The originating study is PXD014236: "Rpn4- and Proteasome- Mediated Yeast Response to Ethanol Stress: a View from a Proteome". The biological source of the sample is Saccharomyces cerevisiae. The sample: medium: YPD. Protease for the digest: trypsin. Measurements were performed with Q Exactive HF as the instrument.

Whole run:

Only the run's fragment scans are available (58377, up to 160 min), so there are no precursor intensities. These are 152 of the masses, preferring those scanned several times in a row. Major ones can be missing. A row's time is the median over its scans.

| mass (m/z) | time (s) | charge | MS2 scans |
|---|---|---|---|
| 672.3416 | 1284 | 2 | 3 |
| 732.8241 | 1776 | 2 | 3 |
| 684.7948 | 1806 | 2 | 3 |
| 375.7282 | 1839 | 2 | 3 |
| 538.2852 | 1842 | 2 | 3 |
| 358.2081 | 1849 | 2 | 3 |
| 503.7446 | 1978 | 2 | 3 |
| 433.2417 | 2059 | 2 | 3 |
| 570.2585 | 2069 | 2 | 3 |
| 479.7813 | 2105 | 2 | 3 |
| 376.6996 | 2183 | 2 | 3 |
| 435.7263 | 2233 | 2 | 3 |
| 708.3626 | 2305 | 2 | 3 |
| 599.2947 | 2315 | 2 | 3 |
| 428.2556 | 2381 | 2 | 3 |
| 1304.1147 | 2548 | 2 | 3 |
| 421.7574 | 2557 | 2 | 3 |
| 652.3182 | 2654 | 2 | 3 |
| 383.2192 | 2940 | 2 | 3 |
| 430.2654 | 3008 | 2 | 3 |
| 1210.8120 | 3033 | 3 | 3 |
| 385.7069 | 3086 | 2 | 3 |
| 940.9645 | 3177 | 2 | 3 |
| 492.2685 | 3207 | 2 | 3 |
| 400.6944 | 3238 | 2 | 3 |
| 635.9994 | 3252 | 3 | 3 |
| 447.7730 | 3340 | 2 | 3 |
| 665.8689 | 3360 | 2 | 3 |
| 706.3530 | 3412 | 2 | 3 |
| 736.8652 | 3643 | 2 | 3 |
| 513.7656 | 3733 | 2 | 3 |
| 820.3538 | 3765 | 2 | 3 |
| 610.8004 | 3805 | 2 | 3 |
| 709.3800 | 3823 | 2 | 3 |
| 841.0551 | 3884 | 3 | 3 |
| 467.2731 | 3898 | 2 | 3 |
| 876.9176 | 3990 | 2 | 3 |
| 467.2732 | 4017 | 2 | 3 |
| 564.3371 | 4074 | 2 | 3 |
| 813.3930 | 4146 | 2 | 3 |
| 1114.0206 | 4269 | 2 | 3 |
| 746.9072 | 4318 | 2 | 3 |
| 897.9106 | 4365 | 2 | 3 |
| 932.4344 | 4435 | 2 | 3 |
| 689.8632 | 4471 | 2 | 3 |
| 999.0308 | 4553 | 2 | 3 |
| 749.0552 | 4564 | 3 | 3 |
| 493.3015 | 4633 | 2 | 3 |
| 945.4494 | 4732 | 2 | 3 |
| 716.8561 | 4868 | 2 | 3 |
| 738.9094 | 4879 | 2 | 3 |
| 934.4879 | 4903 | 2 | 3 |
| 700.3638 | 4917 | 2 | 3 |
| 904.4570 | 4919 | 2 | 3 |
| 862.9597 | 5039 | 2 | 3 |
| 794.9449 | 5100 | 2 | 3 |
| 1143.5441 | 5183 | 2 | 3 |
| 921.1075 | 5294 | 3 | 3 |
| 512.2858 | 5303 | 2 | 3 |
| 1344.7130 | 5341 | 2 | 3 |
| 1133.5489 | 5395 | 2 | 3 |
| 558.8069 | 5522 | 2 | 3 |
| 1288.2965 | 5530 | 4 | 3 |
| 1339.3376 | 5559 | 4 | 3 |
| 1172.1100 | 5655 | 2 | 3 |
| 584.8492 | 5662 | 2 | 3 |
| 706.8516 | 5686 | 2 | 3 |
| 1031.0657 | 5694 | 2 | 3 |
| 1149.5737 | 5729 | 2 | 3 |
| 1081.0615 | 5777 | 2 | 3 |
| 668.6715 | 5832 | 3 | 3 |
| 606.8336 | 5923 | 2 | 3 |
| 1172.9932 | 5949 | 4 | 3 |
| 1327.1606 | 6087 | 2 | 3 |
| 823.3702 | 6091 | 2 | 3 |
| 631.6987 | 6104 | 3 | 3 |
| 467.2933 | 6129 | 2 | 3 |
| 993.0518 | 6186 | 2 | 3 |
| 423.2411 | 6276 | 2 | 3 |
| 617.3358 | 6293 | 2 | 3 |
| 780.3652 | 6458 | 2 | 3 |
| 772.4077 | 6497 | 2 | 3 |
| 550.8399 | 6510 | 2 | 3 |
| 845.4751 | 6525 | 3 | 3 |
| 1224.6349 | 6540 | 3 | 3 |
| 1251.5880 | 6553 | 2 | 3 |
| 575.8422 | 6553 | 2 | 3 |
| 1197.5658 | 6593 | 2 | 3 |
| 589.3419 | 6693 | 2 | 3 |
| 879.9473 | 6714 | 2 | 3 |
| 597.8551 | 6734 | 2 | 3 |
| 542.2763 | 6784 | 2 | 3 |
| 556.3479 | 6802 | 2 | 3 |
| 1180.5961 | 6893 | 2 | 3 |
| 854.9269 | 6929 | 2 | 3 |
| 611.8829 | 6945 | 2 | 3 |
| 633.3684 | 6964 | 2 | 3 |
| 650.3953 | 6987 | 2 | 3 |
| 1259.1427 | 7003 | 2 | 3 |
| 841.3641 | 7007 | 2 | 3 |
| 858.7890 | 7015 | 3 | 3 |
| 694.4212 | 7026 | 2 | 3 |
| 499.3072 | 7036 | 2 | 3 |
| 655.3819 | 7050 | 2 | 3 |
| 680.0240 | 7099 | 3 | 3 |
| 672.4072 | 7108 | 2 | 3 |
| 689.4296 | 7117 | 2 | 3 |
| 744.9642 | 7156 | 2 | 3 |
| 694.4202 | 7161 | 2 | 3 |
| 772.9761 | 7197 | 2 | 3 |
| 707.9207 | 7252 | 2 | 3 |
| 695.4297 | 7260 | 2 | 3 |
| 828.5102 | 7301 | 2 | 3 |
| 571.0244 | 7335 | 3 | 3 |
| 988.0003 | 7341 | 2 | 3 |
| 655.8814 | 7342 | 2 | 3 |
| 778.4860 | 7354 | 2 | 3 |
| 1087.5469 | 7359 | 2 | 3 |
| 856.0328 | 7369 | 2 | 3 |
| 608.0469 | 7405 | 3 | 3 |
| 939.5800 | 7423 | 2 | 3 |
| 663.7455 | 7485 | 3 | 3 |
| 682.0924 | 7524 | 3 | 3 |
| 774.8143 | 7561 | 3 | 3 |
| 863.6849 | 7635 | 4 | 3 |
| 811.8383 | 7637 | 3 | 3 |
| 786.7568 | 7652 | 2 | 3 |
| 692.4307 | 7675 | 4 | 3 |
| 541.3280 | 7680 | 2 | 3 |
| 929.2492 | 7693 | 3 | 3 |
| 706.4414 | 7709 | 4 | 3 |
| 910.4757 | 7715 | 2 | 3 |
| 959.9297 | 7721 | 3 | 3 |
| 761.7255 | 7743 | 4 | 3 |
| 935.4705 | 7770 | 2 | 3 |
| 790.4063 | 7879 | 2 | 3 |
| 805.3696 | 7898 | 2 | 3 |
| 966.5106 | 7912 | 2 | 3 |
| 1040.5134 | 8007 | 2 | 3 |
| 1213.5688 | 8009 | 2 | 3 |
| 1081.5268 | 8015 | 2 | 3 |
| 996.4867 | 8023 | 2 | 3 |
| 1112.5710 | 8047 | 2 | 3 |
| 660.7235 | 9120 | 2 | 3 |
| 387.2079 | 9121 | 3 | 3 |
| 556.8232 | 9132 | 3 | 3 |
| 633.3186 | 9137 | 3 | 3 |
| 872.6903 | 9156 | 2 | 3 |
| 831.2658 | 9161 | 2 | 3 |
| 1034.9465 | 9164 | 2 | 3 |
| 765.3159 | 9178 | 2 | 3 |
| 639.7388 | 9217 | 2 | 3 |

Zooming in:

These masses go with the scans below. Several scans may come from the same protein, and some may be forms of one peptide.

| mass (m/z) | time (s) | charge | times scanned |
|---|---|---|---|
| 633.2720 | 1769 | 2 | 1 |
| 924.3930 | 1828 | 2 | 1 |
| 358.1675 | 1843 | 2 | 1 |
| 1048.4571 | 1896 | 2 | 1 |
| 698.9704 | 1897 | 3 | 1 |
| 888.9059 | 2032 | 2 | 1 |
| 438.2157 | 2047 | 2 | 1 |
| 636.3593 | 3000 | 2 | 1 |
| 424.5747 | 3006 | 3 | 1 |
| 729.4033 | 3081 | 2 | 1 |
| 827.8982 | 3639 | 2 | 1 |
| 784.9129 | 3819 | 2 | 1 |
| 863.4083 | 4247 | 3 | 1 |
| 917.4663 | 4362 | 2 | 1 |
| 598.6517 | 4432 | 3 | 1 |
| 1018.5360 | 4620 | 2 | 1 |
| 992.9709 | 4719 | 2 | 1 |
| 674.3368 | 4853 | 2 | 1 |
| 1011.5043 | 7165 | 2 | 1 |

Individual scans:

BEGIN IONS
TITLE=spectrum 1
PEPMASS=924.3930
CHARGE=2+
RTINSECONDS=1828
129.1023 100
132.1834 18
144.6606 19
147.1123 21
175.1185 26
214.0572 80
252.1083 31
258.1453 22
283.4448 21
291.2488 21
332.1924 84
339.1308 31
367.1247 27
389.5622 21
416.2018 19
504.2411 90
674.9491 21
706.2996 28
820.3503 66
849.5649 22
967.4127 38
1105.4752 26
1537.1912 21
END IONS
Fragment ions: 147.1123 y1 +K, 332.1924 y3 +GQ, 504.2411 y5 +GD, 706.2996 y7 +SD, 820.3503 y8 +N, 967.4127 y9 +F, 129.1023 y1-H2O, 258.1453 y2-NH3, 252.1083 internal-NH
Interpretation: EDGTNINHFNSDGDGQK, probable

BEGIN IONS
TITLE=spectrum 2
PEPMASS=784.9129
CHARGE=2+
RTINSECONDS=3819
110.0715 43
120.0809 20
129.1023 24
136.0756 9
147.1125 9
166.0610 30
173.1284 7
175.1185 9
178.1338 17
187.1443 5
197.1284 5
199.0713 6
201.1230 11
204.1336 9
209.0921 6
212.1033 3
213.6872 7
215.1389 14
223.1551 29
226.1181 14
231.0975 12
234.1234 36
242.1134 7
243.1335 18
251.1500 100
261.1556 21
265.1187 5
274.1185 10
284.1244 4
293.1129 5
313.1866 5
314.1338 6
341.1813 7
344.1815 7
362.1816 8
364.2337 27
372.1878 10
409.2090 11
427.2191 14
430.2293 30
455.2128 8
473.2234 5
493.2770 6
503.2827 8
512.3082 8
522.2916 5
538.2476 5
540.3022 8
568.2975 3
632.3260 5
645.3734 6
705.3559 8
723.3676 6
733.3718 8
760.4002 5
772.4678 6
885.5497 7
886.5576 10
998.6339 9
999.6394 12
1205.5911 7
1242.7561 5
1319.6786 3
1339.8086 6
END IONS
Fragment ions: 147.1125 y1 +K, 261.1556 y2 +N, 503.2827 y4 +LE, 632.3260 y5 +E, 733.3718 y6 +T, 1205.5911 y10, 251.1500 b2 +LH, 364.2337 b3 +L, 493.2770 b4 +E, 723.3676 b6 +ET, 129.1023 y1-H2O, 372.1878 y3-H2O, 705.3559 b6-H2O, 223.1551 a2, 344.1815 internal-ETI, 473.2234 internal-LEET, 110.0715 imm. H
Interpretation: LHLEETITELENK, confident

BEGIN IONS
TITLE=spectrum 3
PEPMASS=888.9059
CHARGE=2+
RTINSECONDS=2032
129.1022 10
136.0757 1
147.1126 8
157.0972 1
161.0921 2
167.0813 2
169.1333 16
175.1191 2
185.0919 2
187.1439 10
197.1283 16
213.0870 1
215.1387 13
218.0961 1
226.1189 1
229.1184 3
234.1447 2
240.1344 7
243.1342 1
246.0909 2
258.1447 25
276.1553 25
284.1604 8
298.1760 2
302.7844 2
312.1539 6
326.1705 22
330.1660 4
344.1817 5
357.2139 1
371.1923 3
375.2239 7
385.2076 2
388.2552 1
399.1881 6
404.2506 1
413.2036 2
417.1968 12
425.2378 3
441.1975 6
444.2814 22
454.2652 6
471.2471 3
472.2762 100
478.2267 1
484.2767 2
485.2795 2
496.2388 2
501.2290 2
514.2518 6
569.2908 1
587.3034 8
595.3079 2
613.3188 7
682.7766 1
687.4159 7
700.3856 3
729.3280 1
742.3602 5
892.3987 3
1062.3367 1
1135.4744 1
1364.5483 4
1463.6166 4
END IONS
Fragment ions: 175.1191 y1 +R, 478.2267 y4 +ESS, 729.3280 y6 +NH, 892.3987 y7 +Y, 1135.4744 y9 +NE, 1364.5483 y12 +GGD, 682.7766 y12^2+, 1463.6166 y13 +V, 215.1387 b2 +TI, 197.1283 b2-H2O, 187.1439 a2, 136.0757 imm. Y
Interpretation: TIVVGGDNEYNHESSR, probable

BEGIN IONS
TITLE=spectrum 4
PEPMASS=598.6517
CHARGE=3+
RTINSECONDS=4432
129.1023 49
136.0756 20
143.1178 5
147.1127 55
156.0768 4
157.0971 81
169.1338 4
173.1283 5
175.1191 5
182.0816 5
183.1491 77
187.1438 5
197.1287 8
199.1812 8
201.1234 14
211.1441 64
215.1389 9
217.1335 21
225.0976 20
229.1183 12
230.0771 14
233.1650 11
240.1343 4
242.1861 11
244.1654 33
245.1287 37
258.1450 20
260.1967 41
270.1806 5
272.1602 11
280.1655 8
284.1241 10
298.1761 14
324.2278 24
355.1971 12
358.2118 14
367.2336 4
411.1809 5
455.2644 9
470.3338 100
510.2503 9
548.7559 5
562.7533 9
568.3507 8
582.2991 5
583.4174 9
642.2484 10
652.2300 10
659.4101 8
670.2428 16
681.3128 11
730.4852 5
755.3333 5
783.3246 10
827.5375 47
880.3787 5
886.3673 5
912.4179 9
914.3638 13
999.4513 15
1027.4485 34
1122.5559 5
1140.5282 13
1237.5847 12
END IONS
Fragment ions: 147.1127 y1 +K, 260.1967 y2 +L, 187.1438 y3^2+ +L, 470.3338 y4 +P, 583.4174 y5 +I, 730.4852 y6 +F, 827.5375 y7 +P, 298.1761 b3 +SPI, 129.1023 y1-H2O, 242.1861 y2-H2O, 280.1655 b3-H2O, 157.0971 a2, 270.1806 a3, 324.2278 internal-IPL, 358.2118 internal-PFI, 455.2644 internal-PFIP, 568.3507 internal-PFIPL
Interpretation: SPIDNSESHPFIPLLK, confident

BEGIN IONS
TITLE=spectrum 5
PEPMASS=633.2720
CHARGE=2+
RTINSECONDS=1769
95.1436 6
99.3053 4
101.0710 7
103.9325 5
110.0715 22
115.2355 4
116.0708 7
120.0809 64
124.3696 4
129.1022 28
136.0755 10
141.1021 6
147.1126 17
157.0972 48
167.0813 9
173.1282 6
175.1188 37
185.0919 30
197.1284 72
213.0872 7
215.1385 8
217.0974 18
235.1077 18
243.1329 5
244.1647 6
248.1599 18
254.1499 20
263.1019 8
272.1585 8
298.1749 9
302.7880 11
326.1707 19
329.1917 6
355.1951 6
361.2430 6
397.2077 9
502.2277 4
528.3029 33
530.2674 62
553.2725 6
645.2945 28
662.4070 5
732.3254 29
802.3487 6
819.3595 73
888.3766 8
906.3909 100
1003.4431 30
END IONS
Fragment ions: 175.1188 y1 +R, 329.1917 y3 +GP, 530.2674 y5 +SN, 645.2945 y6 +D, 732.3254 y7 +S, 819.3595 y8 +S, 906.3909 y9 +S, 1003.4431 y10 +P, 502.2277 y10^2+, 263.1019 b2 +FD, 888.3766 y9-H2O, 235.1077 a2, 157.0972 internal-PS-CO, 167.0813 internal-PS-H2O, 185.0919 internal-PS, 213.0872 internal-DP, 120.0809 imm. F
Interpretation: FDPSSSDSNGPR, confident

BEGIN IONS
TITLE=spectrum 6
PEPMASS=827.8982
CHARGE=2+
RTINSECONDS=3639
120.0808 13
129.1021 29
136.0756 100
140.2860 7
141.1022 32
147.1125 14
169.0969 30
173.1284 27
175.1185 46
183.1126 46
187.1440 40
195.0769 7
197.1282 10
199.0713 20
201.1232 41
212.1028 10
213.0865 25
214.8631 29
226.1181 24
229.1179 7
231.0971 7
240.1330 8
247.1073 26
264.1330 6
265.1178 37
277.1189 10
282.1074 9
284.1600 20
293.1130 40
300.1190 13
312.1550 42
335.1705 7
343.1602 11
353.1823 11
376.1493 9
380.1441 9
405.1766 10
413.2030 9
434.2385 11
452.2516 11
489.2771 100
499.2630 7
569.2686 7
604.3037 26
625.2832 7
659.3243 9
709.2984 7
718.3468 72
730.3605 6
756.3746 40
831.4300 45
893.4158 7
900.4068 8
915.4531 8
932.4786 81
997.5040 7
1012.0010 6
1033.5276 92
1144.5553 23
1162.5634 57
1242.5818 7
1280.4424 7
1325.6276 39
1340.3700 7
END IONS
Fragment ions: 175.1185 y1 +R, 489.2771 y4 +LNS, 604.3037 y5 +D, 718.3468 y6 +N, 831.4300 y7 +L, 932.4786 y8 +T, 1033.5276 y9 +T, 1162.5634 y10 +E, 1325.6276 y11 +Y, 201.1232 b2 +LS, 915.4531 y8-NH3, 1144.5553 y10-H2O, 183.1126 b2-H2O, 312.1550 b3-H2O, 173.1284 a2, 213.0865 internal-ET-H2O, 229.1179 internal-DL, 231.0971 internal-ET, 265.1178 internal-EY-CO, 293.1130 internal-EY, 343.1602 internal-LND, 380.1441 internal-SEY, 136.0756 imm. Y
Interpretation: LSEYETTLNDLNSR, confident

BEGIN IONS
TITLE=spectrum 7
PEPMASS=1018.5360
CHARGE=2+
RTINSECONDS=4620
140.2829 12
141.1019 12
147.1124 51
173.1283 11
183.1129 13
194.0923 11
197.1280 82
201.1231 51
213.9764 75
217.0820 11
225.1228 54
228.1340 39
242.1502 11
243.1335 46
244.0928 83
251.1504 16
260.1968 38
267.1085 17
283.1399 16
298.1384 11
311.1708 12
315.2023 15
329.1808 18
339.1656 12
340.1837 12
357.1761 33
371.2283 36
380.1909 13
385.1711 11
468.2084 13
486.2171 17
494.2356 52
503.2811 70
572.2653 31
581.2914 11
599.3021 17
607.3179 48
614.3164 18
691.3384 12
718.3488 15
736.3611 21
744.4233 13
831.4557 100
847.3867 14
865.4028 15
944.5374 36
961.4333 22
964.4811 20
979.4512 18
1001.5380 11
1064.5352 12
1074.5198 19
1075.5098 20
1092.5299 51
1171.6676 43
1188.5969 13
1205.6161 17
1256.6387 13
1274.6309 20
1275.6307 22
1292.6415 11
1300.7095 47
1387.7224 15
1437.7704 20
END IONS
Fragment ions: 147.1124 y1 +K, 260.1968 y2 +L, 503.2811 y4 +NE, 744.4233 y6 +LQ, 831.4557 y7 +S, 944.5374 y8 +I, 1171.6676 y10 +NL, 1300.7095 y11 +E, 1437.7704 y12 +H, 243.1335 b2 +EL, 486.2171 b4 +EN, 599.3021 b5 +L, 736.3611 b6 +H, 865.4028 b7 +E, 979.4512 b8 +N, 1092.5299 b9 +L, 1205.6161 b10 +I, 1292.6415 b11 +S, 371.2283 y3-H2O, 614.3164 y5-NH3, 225.1228 b2-H2O, 468.2084 b4-H2O, 581.2914 b5-H2O, 718.3488 b6-H2O, 847.3867 b7-H2O, 961.4333 b8-H2O, 1074.5198 b9-H2O, 1075.5098 b9-NH3, 1188.5969 b10-NH3, 1274.6309 b11-H2O, 1275.6307 b11-NH3, 1387.7224 b12-H2O, 1064.5352 a9, 173.1283 internal-IS-CO, 183.1129 internal-IS-H2O, 201.1231 internal-IS, 228.1340 internal-NL, 242.1502 internal-LQ, 244.0928 internal-EN, 251.1504 internal-LH, 267.1085 internal-HE, 311.1708 internal-SLQ-H2O, 329.1808 internal-SLQ, 339.1656 internal-LEN-H2O, 357.1761 internal-LEN, 380.1909 internal-LHE, 494.2356 internal-ENLH
Interpretation: ELENLHENLISLQNELK, confident

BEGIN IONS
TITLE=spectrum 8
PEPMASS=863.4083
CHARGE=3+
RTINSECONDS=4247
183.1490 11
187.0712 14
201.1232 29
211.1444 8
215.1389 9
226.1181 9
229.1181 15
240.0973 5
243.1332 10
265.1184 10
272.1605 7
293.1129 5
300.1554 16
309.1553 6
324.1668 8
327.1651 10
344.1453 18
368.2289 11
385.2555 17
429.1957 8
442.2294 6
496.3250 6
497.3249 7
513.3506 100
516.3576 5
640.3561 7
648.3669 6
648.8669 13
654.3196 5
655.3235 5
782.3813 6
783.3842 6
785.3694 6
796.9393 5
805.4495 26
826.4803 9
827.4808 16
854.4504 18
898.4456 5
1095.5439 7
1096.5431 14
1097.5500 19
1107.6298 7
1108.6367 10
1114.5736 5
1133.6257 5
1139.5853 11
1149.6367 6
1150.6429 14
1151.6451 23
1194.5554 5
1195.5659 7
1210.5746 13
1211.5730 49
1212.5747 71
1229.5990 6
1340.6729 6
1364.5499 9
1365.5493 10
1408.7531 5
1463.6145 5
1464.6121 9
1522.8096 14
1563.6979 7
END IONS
Fragment ions: 1364.5499 y12, 1463.6145 y13 +V, 229.1181 b2 +DL, 344.1453 b3 +D, 201.1232 a2, 1365.5493 y12 13C, 1464.6121 y13 13C
Interpretation: DLDIQPQTIVVGGDNEYNHESSR picked at isotope +2, possible

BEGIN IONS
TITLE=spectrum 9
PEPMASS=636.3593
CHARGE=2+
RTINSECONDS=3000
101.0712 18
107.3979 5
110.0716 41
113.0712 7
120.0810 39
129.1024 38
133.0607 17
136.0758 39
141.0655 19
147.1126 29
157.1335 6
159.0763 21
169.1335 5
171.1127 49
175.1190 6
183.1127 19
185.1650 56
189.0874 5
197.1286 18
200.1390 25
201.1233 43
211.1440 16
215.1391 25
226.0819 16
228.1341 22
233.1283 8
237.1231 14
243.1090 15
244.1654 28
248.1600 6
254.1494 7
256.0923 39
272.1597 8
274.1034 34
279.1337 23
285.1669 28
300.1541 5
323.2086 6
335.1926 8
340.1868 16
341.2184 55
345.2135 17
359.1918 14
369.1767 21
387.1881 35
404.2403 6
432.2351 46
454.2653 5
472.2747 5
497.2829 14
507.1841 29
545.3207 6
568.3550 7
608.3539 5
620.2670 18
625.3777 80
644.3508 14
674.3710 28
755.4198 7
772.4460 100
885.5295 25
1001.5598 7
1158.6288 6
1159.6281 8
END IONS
Fragment ions: 147.1126 y1 +K, 244.1654 y2 +P, 341.2184 y3 +P, 568.3550 y5 +AR, 625.3777 y6 +G, 772.4460 y7 +F, 885.5295 y8 +I, 1158.6288 y11 +GTD, 171.1127 b2 +IG, 272.1597 b3 +T, 387.1881 b4 +D, 129.1024 y1-H2O, 323.2086 y3-H2O, 608.3539 y6-NH3, 755.4198 y7-NH3, 254.1494 b3-H2O, 369.1767 b4-H2O, 359.1918 a4, 256.0923 internal-GTD-H2O, 274.1034 internal-GTD, 285.1669 internal-GAR, 432.2351 internal-FGAR, 120.0810 imm. F
Interpretation: IGTDIFGARPPK, confident

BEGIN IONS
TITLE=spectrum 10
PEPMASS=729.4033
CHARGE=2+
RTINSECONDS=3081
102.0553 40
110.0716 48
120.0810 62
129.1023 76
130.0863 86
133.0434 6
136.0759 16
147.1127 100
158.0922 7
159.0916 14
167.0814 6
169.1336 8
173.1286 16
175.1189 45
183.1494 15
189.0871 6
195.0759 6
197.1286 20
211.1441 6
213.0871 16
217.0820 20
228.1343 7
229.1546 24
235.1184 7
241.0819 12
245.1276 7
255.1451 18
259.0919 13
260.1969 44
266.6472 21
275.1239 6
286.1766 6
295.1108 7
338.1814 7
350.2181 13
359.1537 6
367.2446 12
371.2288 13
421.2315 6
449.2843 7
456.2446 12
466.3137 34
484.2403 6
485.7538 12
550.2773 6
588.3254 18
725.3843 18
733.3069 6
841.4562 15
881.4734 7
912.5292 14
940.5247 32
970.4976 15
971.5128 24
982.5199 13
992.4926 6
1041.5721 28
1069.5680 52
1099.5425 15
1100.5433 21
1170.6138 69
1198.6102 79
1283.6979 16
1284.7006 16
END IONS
Fragment ions: 147.1127 y1 +K, 260.1969 y2 +I, 992.4926 y8, 197.1286 b2 +VP, 466.3137 b4 +LR, 940.5247 b8, 1069.5680 b9 +E, 1198.6102 b10 +E, 129.1023 y1-H2O, 130.0863 y1-NH3, 371.2288 y3-H2O, 449.2843 b4-NH3, 169.1336 a2, 912.5292 a8, 1041.5721 a9, 1170.6138 a10, 367.2446 internal-PLR, 733.3069 internal-PFTEEE, 102.0553 imm. E, 120.0810 imm. F
Interpretation: VPLRPFTEEEIK, confident

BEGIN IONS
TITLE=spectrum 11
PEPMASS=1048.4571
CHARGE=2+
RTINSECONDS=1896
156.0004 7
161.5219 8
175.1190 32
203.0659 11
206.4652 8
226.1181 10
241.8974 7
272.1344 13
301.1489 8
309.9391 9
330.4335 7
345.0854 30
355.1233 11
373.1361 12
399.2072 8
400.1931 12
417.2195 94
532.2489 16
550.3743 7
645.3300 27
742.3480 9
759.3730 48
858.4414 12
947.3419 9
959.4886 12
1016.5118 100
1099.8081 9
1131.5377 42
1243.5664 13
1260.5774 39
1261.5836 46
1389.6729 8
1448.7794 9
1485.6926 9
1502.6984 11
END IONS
Fragment ions: 175.1190 y1 +R, 417.2195 y3 +QN, 532.2489 y4 +D, 645.3300 y5 +I, 759.3730 y6 +N, 858.4414 y7 +V, 959.4886 y8 +T, 1016.5118 y9 +G, 1131.5377 y10 +D, 1260.5774 y11 +E, 203.0659 b2 +DS, 272.1344 y2-NH3, 399.2072 y3-H2O, 400.1931 y3-NH3, 742.3480 y6-NH3, 1485.6926 y13-NH3, 345.0854 b3-H2O, 947.3419 b8-NH3, 1261.5836 y11 13C
Interpretation: DSC(cam)TENKEDGTVNIDQNR picked at isotope +1, confident

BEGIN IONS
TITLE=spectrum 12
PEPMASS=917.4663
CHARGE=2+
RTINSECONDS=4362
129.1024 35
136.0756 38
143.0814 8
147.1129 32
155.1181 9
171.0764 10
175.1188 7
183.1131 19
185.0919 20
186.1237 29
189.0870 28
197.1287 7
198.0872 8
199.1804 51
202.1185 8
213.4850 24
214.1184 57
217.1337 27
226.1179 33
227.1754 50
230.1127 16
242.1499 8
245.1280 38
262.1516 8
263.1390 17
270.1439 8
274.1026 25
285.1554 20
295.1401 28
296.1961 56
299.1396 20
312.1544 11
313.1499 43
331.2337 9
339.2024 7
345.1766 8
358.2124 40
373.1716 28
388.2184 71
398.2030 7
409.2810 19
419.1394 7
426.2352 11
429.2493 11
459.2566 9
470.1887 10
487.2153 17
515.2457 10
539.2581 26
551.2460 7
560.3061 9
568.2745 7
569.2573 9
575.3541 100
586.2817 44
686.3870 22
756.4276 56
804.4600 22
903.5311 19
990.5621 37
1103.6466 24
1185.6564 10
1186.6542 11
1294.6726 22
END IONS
Fragment ions: 147.1129 y1 +K, 331.2337 y3 +IA, 575.3541 y5 +PF, 804.4600 y7 +TQ, 903.5311 y8 +V, 990.5621 y9 +S, 1103.6466 y10 +L, 189.0870 b2 +ST, 419.1394 b4 +DD, 129.1024 y1-H2O, 686.3870 y6-NH3, 171.0764 b2-H2O, 295.1401 internal-PSQ-H2O, 313.1499 internal-PSQ, 358.2124 internal-PFI, 426.2352 internal-PSQL, 429.2493 internal-PFIA
Interpretation: STDDPSQLSVTQPFIAK, confident

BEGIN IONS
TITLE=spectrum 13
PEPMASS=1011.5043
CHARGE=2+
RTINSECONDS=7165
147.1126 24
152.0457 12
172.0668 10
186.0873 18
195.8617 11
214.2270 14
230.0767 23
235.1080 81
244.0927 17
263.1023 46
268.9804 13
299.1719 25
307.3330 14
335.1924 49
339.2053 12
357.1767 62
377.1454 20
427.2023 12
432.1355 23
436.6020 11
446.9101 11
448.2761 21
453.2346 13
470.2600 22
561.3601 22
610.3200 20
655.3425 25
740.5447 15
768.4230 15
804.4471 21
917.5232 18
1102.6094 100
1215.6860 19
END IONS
Fragment ions: 147.1126 y1 +K, 335.1924 y3 +ST, 448.2761 y4 +I, 561.3601 y5 +L, 804.4471 y7 +NE, 917.5232 y8 +I, 1102.6094 y10 +GQ, 1215.6860 y11 +I, 263.1023 b2 +DF, 377.1454 b3 +N, 235.1080 a2, 186.0873 internal-GQ, 230.0767 internal-ND, 244.0927 internal-NE, 299.1719 internal-IGQ, 357.1767 internal-INE, 432.1355 internal-NDSD, 470.2600 internal-INEL
Interpretation: DFNDSDLIGQINELISTK, confident

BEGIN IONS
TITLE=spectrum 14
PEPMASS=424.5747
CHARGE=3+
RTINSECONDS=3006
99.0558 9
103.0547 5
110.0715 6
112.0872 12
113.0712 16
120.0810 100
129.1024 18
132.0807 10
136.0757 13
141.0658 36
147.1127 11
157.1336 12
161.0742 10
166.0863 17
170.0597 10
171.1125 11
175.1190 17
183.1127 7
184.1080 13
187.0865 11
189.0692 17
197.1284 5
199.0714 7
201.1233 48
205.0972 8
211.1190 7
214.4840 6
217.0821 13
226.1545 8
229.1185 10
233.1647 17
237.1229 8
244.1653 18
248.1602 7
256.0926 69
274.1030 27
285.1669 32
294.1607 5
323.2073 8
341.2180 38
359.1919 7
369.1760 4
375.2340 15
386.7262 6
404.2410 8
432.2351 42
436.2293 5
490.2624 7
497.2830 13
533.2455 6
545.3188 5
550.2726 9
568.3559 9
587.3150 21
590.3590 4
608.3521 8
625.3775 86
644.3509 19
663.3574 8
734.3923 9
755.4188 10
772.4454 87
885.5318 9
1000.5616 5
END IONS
Same neutral mass as scan 9, at another charge and at about the same time. The peaks in common include that scan's b2, y1, y2, y3, y5, y6, y7 and y8.
Fragment ions: 147.1127 y1 +K, 244.1653 y2 +P, 341.2180 y3 +P, 568.3559 y5 +AR, 625.3775 y6 +G, 772.4454 y7 +F, 386.7262 y7^2+, 885.5318 y8 +I, 1000.5616 y9 +D, 171.1125 b2 +IG, 129.1024 y1-H2O, 226.1545 y2-H2O, 323.2073 y3-H2O, 608.3521 y6-NH3, 755.4188 y7-NH3, 369.1760 b4-H2O, 256.0926 internal-GTD-H2O, 274.1030 internal-GTD, 285.1669 internal-GAR, 432.2351 internal-FGAR, 112.0872 imm. R-NH3, 120.0810 imm. F
Interpretation: IGTDIFGARPPK, confident

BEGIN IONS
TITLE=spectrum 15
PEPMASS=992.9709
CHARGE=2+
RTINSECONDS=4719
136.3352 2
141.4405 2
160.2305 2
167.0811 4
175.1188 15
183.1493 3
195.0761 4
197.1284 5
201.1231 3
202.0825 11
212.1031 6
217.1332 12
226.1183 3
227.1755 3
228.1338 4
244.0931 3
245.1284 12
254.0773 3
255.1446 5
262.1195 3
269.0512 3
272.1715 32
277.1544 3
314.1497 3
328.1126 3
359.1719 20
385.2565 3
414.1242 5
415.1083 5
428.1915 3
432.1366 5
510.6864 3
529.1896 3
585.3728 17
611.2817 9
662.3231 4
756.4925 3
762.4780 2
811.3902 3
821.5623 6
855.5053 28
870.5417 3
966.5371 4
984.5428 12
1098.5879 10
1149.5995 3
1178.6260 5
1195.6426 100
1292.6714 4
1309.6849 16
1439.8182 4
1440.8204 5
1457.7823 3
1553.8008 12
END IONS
Fragment ions: 175.1188 y1 +R, 272.1715 y2 +P, 385.2565 y3 +I, 585.3728 y5 +SL, 855.5053 y8 +GNV, 984.5428 y9 +E, 1098.5879 y10 +N, 1195.6426 y11 +P, 1309.6849 y12 +N, 1553.8008 y14 +PF, 202.0825 b2 +NS, 432.1366 b4 +DD, 529.1896 b5 +P, 255.1446 y2-NH3, 966.5371 y9-H2O, 1178.6260 y11-NH3, 1292.6714 y12-NH3, 414.1242 b4-H2O, 415.1083 b4-NH3, 201.1231 internal-SL, 212.1031 internal-NP, 217.1332 internal-PF-CO, 227.1755 internal-LI, 244.0931 internal-NE, 245.1284 internal-PF, 262.1195 internal-FN, 328.1126 internal-DDP, 359.1719 internal-PFN, 611.2817 internal-PNEGNV
Interpretation: NSDDPFNPNEGNVSLIPR, confident

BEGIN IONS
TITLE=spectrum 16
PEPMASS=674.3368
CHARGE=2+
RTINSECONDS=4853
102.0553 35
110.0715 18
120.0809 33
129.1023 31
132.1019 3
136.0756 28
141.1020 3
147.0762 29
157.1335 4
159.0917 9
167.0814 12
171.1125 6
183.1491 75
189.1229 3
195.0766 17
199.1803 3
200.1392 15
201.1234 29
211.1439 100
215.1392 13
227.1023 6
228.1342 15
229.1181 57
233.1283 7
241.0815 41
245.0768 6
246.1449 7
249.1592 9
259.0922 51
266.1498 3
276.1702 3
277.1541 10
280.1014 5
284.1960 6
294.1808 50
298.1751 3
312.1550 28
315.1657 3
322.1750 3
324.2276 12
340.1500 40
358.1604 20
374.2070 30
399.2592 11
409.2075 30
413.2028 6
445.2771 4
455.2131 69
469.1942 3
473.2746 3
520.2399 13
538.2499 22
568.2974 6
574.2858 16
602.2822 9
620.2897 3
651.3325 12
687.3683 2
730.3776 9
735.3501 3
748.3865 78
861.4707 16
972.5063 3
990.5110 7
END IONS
Fragment ions: 294.1808 y2 +FK, 409.2075 y3 +D, 538.2499 y4 +E, 651.3325 y5 +L, 748.3865 y6 +P, 861.4707 y7 +L, 990.5110 y8 +E, 259.0922 b2 +EE, 358.1604 b3 +V, 129.1023 y1-H2O, 276.1702 y2-H2O, 277.1541 y2-NH3, 520.2399 y4-H2O, 730.3776 y6-H2O, 972.5063 y8-H2O, 241.0815 b2-H2O, 340.1500 b3-H2O, 469.1942 b4-H2O, 102.0553 a1, 324.2276 internal-LPL, 455.2131 internal-PLED, 602.2822 internal-PLEDF, 120.0809 imm. F
Interpretation: EEVELPLEDFK, confident

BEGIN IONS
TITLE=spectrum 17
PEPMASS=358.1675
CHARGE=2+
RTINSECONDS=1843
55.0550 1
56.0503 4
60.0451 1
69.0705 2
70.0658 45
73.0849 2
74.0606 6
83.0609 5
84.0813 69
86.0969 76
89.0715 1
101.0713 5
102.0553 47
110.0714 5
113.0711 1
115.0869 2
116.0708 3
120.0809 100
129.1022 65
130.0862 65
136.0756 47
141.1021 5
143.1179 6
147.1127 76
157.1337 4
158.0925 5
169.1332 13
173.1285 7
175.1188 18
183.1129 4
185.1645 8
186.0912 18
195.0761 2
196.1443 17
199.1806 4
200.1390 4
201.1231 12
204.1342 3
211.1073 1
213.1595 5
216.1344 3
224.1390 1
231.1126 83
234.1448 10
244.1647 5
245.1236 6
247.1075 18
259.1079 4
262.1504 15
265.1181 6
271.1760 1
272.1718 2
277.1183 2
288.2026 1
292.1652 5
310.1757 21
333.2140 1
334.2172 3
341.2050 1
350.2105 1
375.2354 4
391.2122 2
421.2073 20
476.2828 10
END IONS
Fragment ions: no ion series assigned
Interpretation: unidentified

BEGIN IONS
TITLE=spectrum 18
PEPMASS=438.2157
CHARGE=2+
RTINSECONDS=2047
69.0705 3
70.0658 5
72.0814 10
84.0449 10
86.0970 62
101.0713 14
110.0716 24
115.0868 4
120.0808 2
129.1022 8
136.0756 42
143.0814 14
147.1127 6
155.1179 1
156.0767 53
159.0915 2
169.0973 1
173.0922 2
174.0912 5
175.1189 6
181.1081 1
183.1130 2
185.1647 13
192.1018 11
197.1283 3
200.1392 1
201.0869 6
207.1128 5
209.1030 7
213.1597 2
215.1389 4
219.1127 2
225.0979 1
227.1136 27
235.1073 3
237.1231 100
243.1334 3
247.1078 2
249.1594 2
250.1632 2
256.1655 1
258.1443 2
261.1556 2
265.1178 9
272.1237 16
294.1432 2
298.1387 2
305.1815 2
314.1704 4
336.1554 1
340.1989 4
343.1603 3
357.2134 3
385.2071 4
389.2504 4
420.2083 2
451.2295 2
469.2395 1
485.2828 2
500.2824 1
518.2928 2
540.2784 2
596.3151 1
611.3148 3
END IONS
Fragment ions: 156.0767 y1 +H, 227.1136 y2 +A, 340.1989 y3 +I, 469.2395 y4 +E, 540.2784 y5 +A, 611.3148 y6 +A, 265.1178 b2 +TY, 336.1554 b3 +A, 209.1030 y2-H2O, 451.2295 y4-H2O, 247.1078 b2-H2O, 237.1231 a2, 115.0868 internal-AA-CO, 143.0814 internal-AA, 173.0922 internal-AE-CO, 201.0869 internal-AE, 207.1128 internal-YA-CO, 215.1389 internal-EI-CO, 235.1073 internal-YA, 243.1334 internal-EI, 272.1237 internal-AAE, 314.1704 internal-AEI, 385.2071 internal-AAEI, 84.0449 imm. E-H2O, 86.0970 imm. L/I, 110.0716 imm. H, 136.0756 imm. Y
Interpretation: TYAAEIAH, confident

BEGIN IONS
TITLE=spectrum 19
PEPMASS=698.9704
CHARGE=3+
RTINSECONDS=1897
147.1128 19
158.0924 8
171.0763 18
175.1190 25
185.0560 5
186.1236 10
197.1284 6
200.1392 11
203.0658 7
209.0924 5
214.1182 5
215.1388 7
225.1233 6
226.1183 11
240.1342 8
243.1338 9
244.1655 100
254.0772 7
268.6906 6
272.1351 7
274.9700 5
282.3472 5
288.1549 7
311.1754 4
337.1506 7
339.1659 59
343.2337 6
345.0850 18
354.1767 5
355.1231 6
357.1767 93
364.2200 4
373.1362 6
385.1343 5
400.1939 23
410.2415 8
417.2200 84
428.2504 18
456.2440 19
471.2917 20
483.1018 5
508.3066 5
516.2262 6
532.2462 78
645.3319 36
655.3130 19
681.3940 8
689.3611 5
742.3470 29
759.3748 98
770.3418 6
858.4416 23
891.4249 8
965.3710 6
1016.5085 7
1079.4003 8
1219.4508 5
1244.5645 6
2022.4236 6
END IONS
Fragment ions: 175.1190 y1 +R, 417.2200 y3 +QN, 532.2462 y4 +D, 645.3319 y5 +I, 759.3748 y6 +N, 858.4416 y7 +V, 1016.5085 y9 +GT, 203.0658 b2 +DS, 1079.4003 b9, 158.0924 y1-NH3, 272.1351 y2-NH3, 400.1939 y3-NH3, 742.3470 y6-NH3, 185.0560 b2-H2O, 345.0850 b3-H2O, 1219.4508 b11-H2O, 186.1236 internal-VN-CO, 214.1182 internal-VN, 357.1767 internal-IDQ, 428.2504 internal-TVNI
Interpretation: DSC(cam)TENKEDGTVNIDQNR, probable

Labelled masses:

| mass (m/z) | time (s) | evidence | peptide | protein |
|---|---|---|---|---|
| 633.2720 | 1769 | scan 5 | FDPSSSDSNGPR | RRP6 |
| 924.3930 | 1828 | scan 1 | EDGTNINHFNSDGDGQK | BNI5 |
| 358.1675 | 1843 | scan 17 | unassigned | - |
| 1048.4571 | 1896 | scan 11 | DSC(cam)TENKEDGTVNIDQNR picked at isotope +1 | BNI5 |
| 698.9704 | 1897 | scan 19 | DSC(cam)TENKEDGTVNIDQNR | BNI5 |
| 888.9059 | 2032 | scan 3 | TIVVGGDNEYNHESSR | BNI5 |
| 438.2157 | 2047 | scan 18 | TYAAEIAH | RPL32 |
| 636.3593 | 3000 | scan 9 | IGTDIFGARPPK | YBL036C |
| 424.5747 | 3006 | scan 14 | IGTDIFGARPPK | YBL036C |
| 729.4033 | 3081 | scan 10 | VPLRPFTEEEIK | YMR027W |
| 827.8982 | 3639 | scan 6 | LSEYETTLNDLNSR | SLK19 |
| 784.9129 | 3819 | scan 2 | LHLEETITELENK | SLK19 |
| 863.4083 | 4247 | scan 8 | DLDIQPQTIVVGGDNEYNHESSR picked at isotope +2 (uncertain) | BNI5, if the peptide is right |
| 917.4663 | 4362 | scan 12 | STDDPSQLSVTQPFIAK | BNI5 |
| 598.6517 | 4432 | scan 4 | SPIDNSESHPFIPLLK | RRP6 |
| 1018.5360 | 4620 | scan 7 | ELENLHENLISLQNELK | SLK19 |
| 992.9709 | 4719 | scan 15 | NSDDPFNPNEGNVSLIPR | ENA1 (or a close relative) |
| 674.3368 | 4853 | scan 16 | EEVELPLEDFK | RPB5 |
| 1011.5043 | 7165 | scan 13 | DFNDSDLIGQINELISTK | SLK19 |

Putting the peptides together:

- Scans 1, 3, 11, 12 and 19: 4 peptides of Bud neck protein 5 (BNI5, P53890). These scans cover residues 97-113, 142-159, 237-252 and 291-307 of its 448 residues. Scan 8 may belong here too.
- Scans 2, 6, 7 and 13: 4 peptides of Kinetochore protein SLK19 (SLK19, Q08581). These scans cover residues 450-463, 501-518, 614-626 and 665-681 of its 821 residues.
- Scans 4 and 5: 2 peptides of Exosome complex exonuclease RRP6 (RRP6, Q12149). These scans cover residues 138-153 and 704-715 of its 733 residues.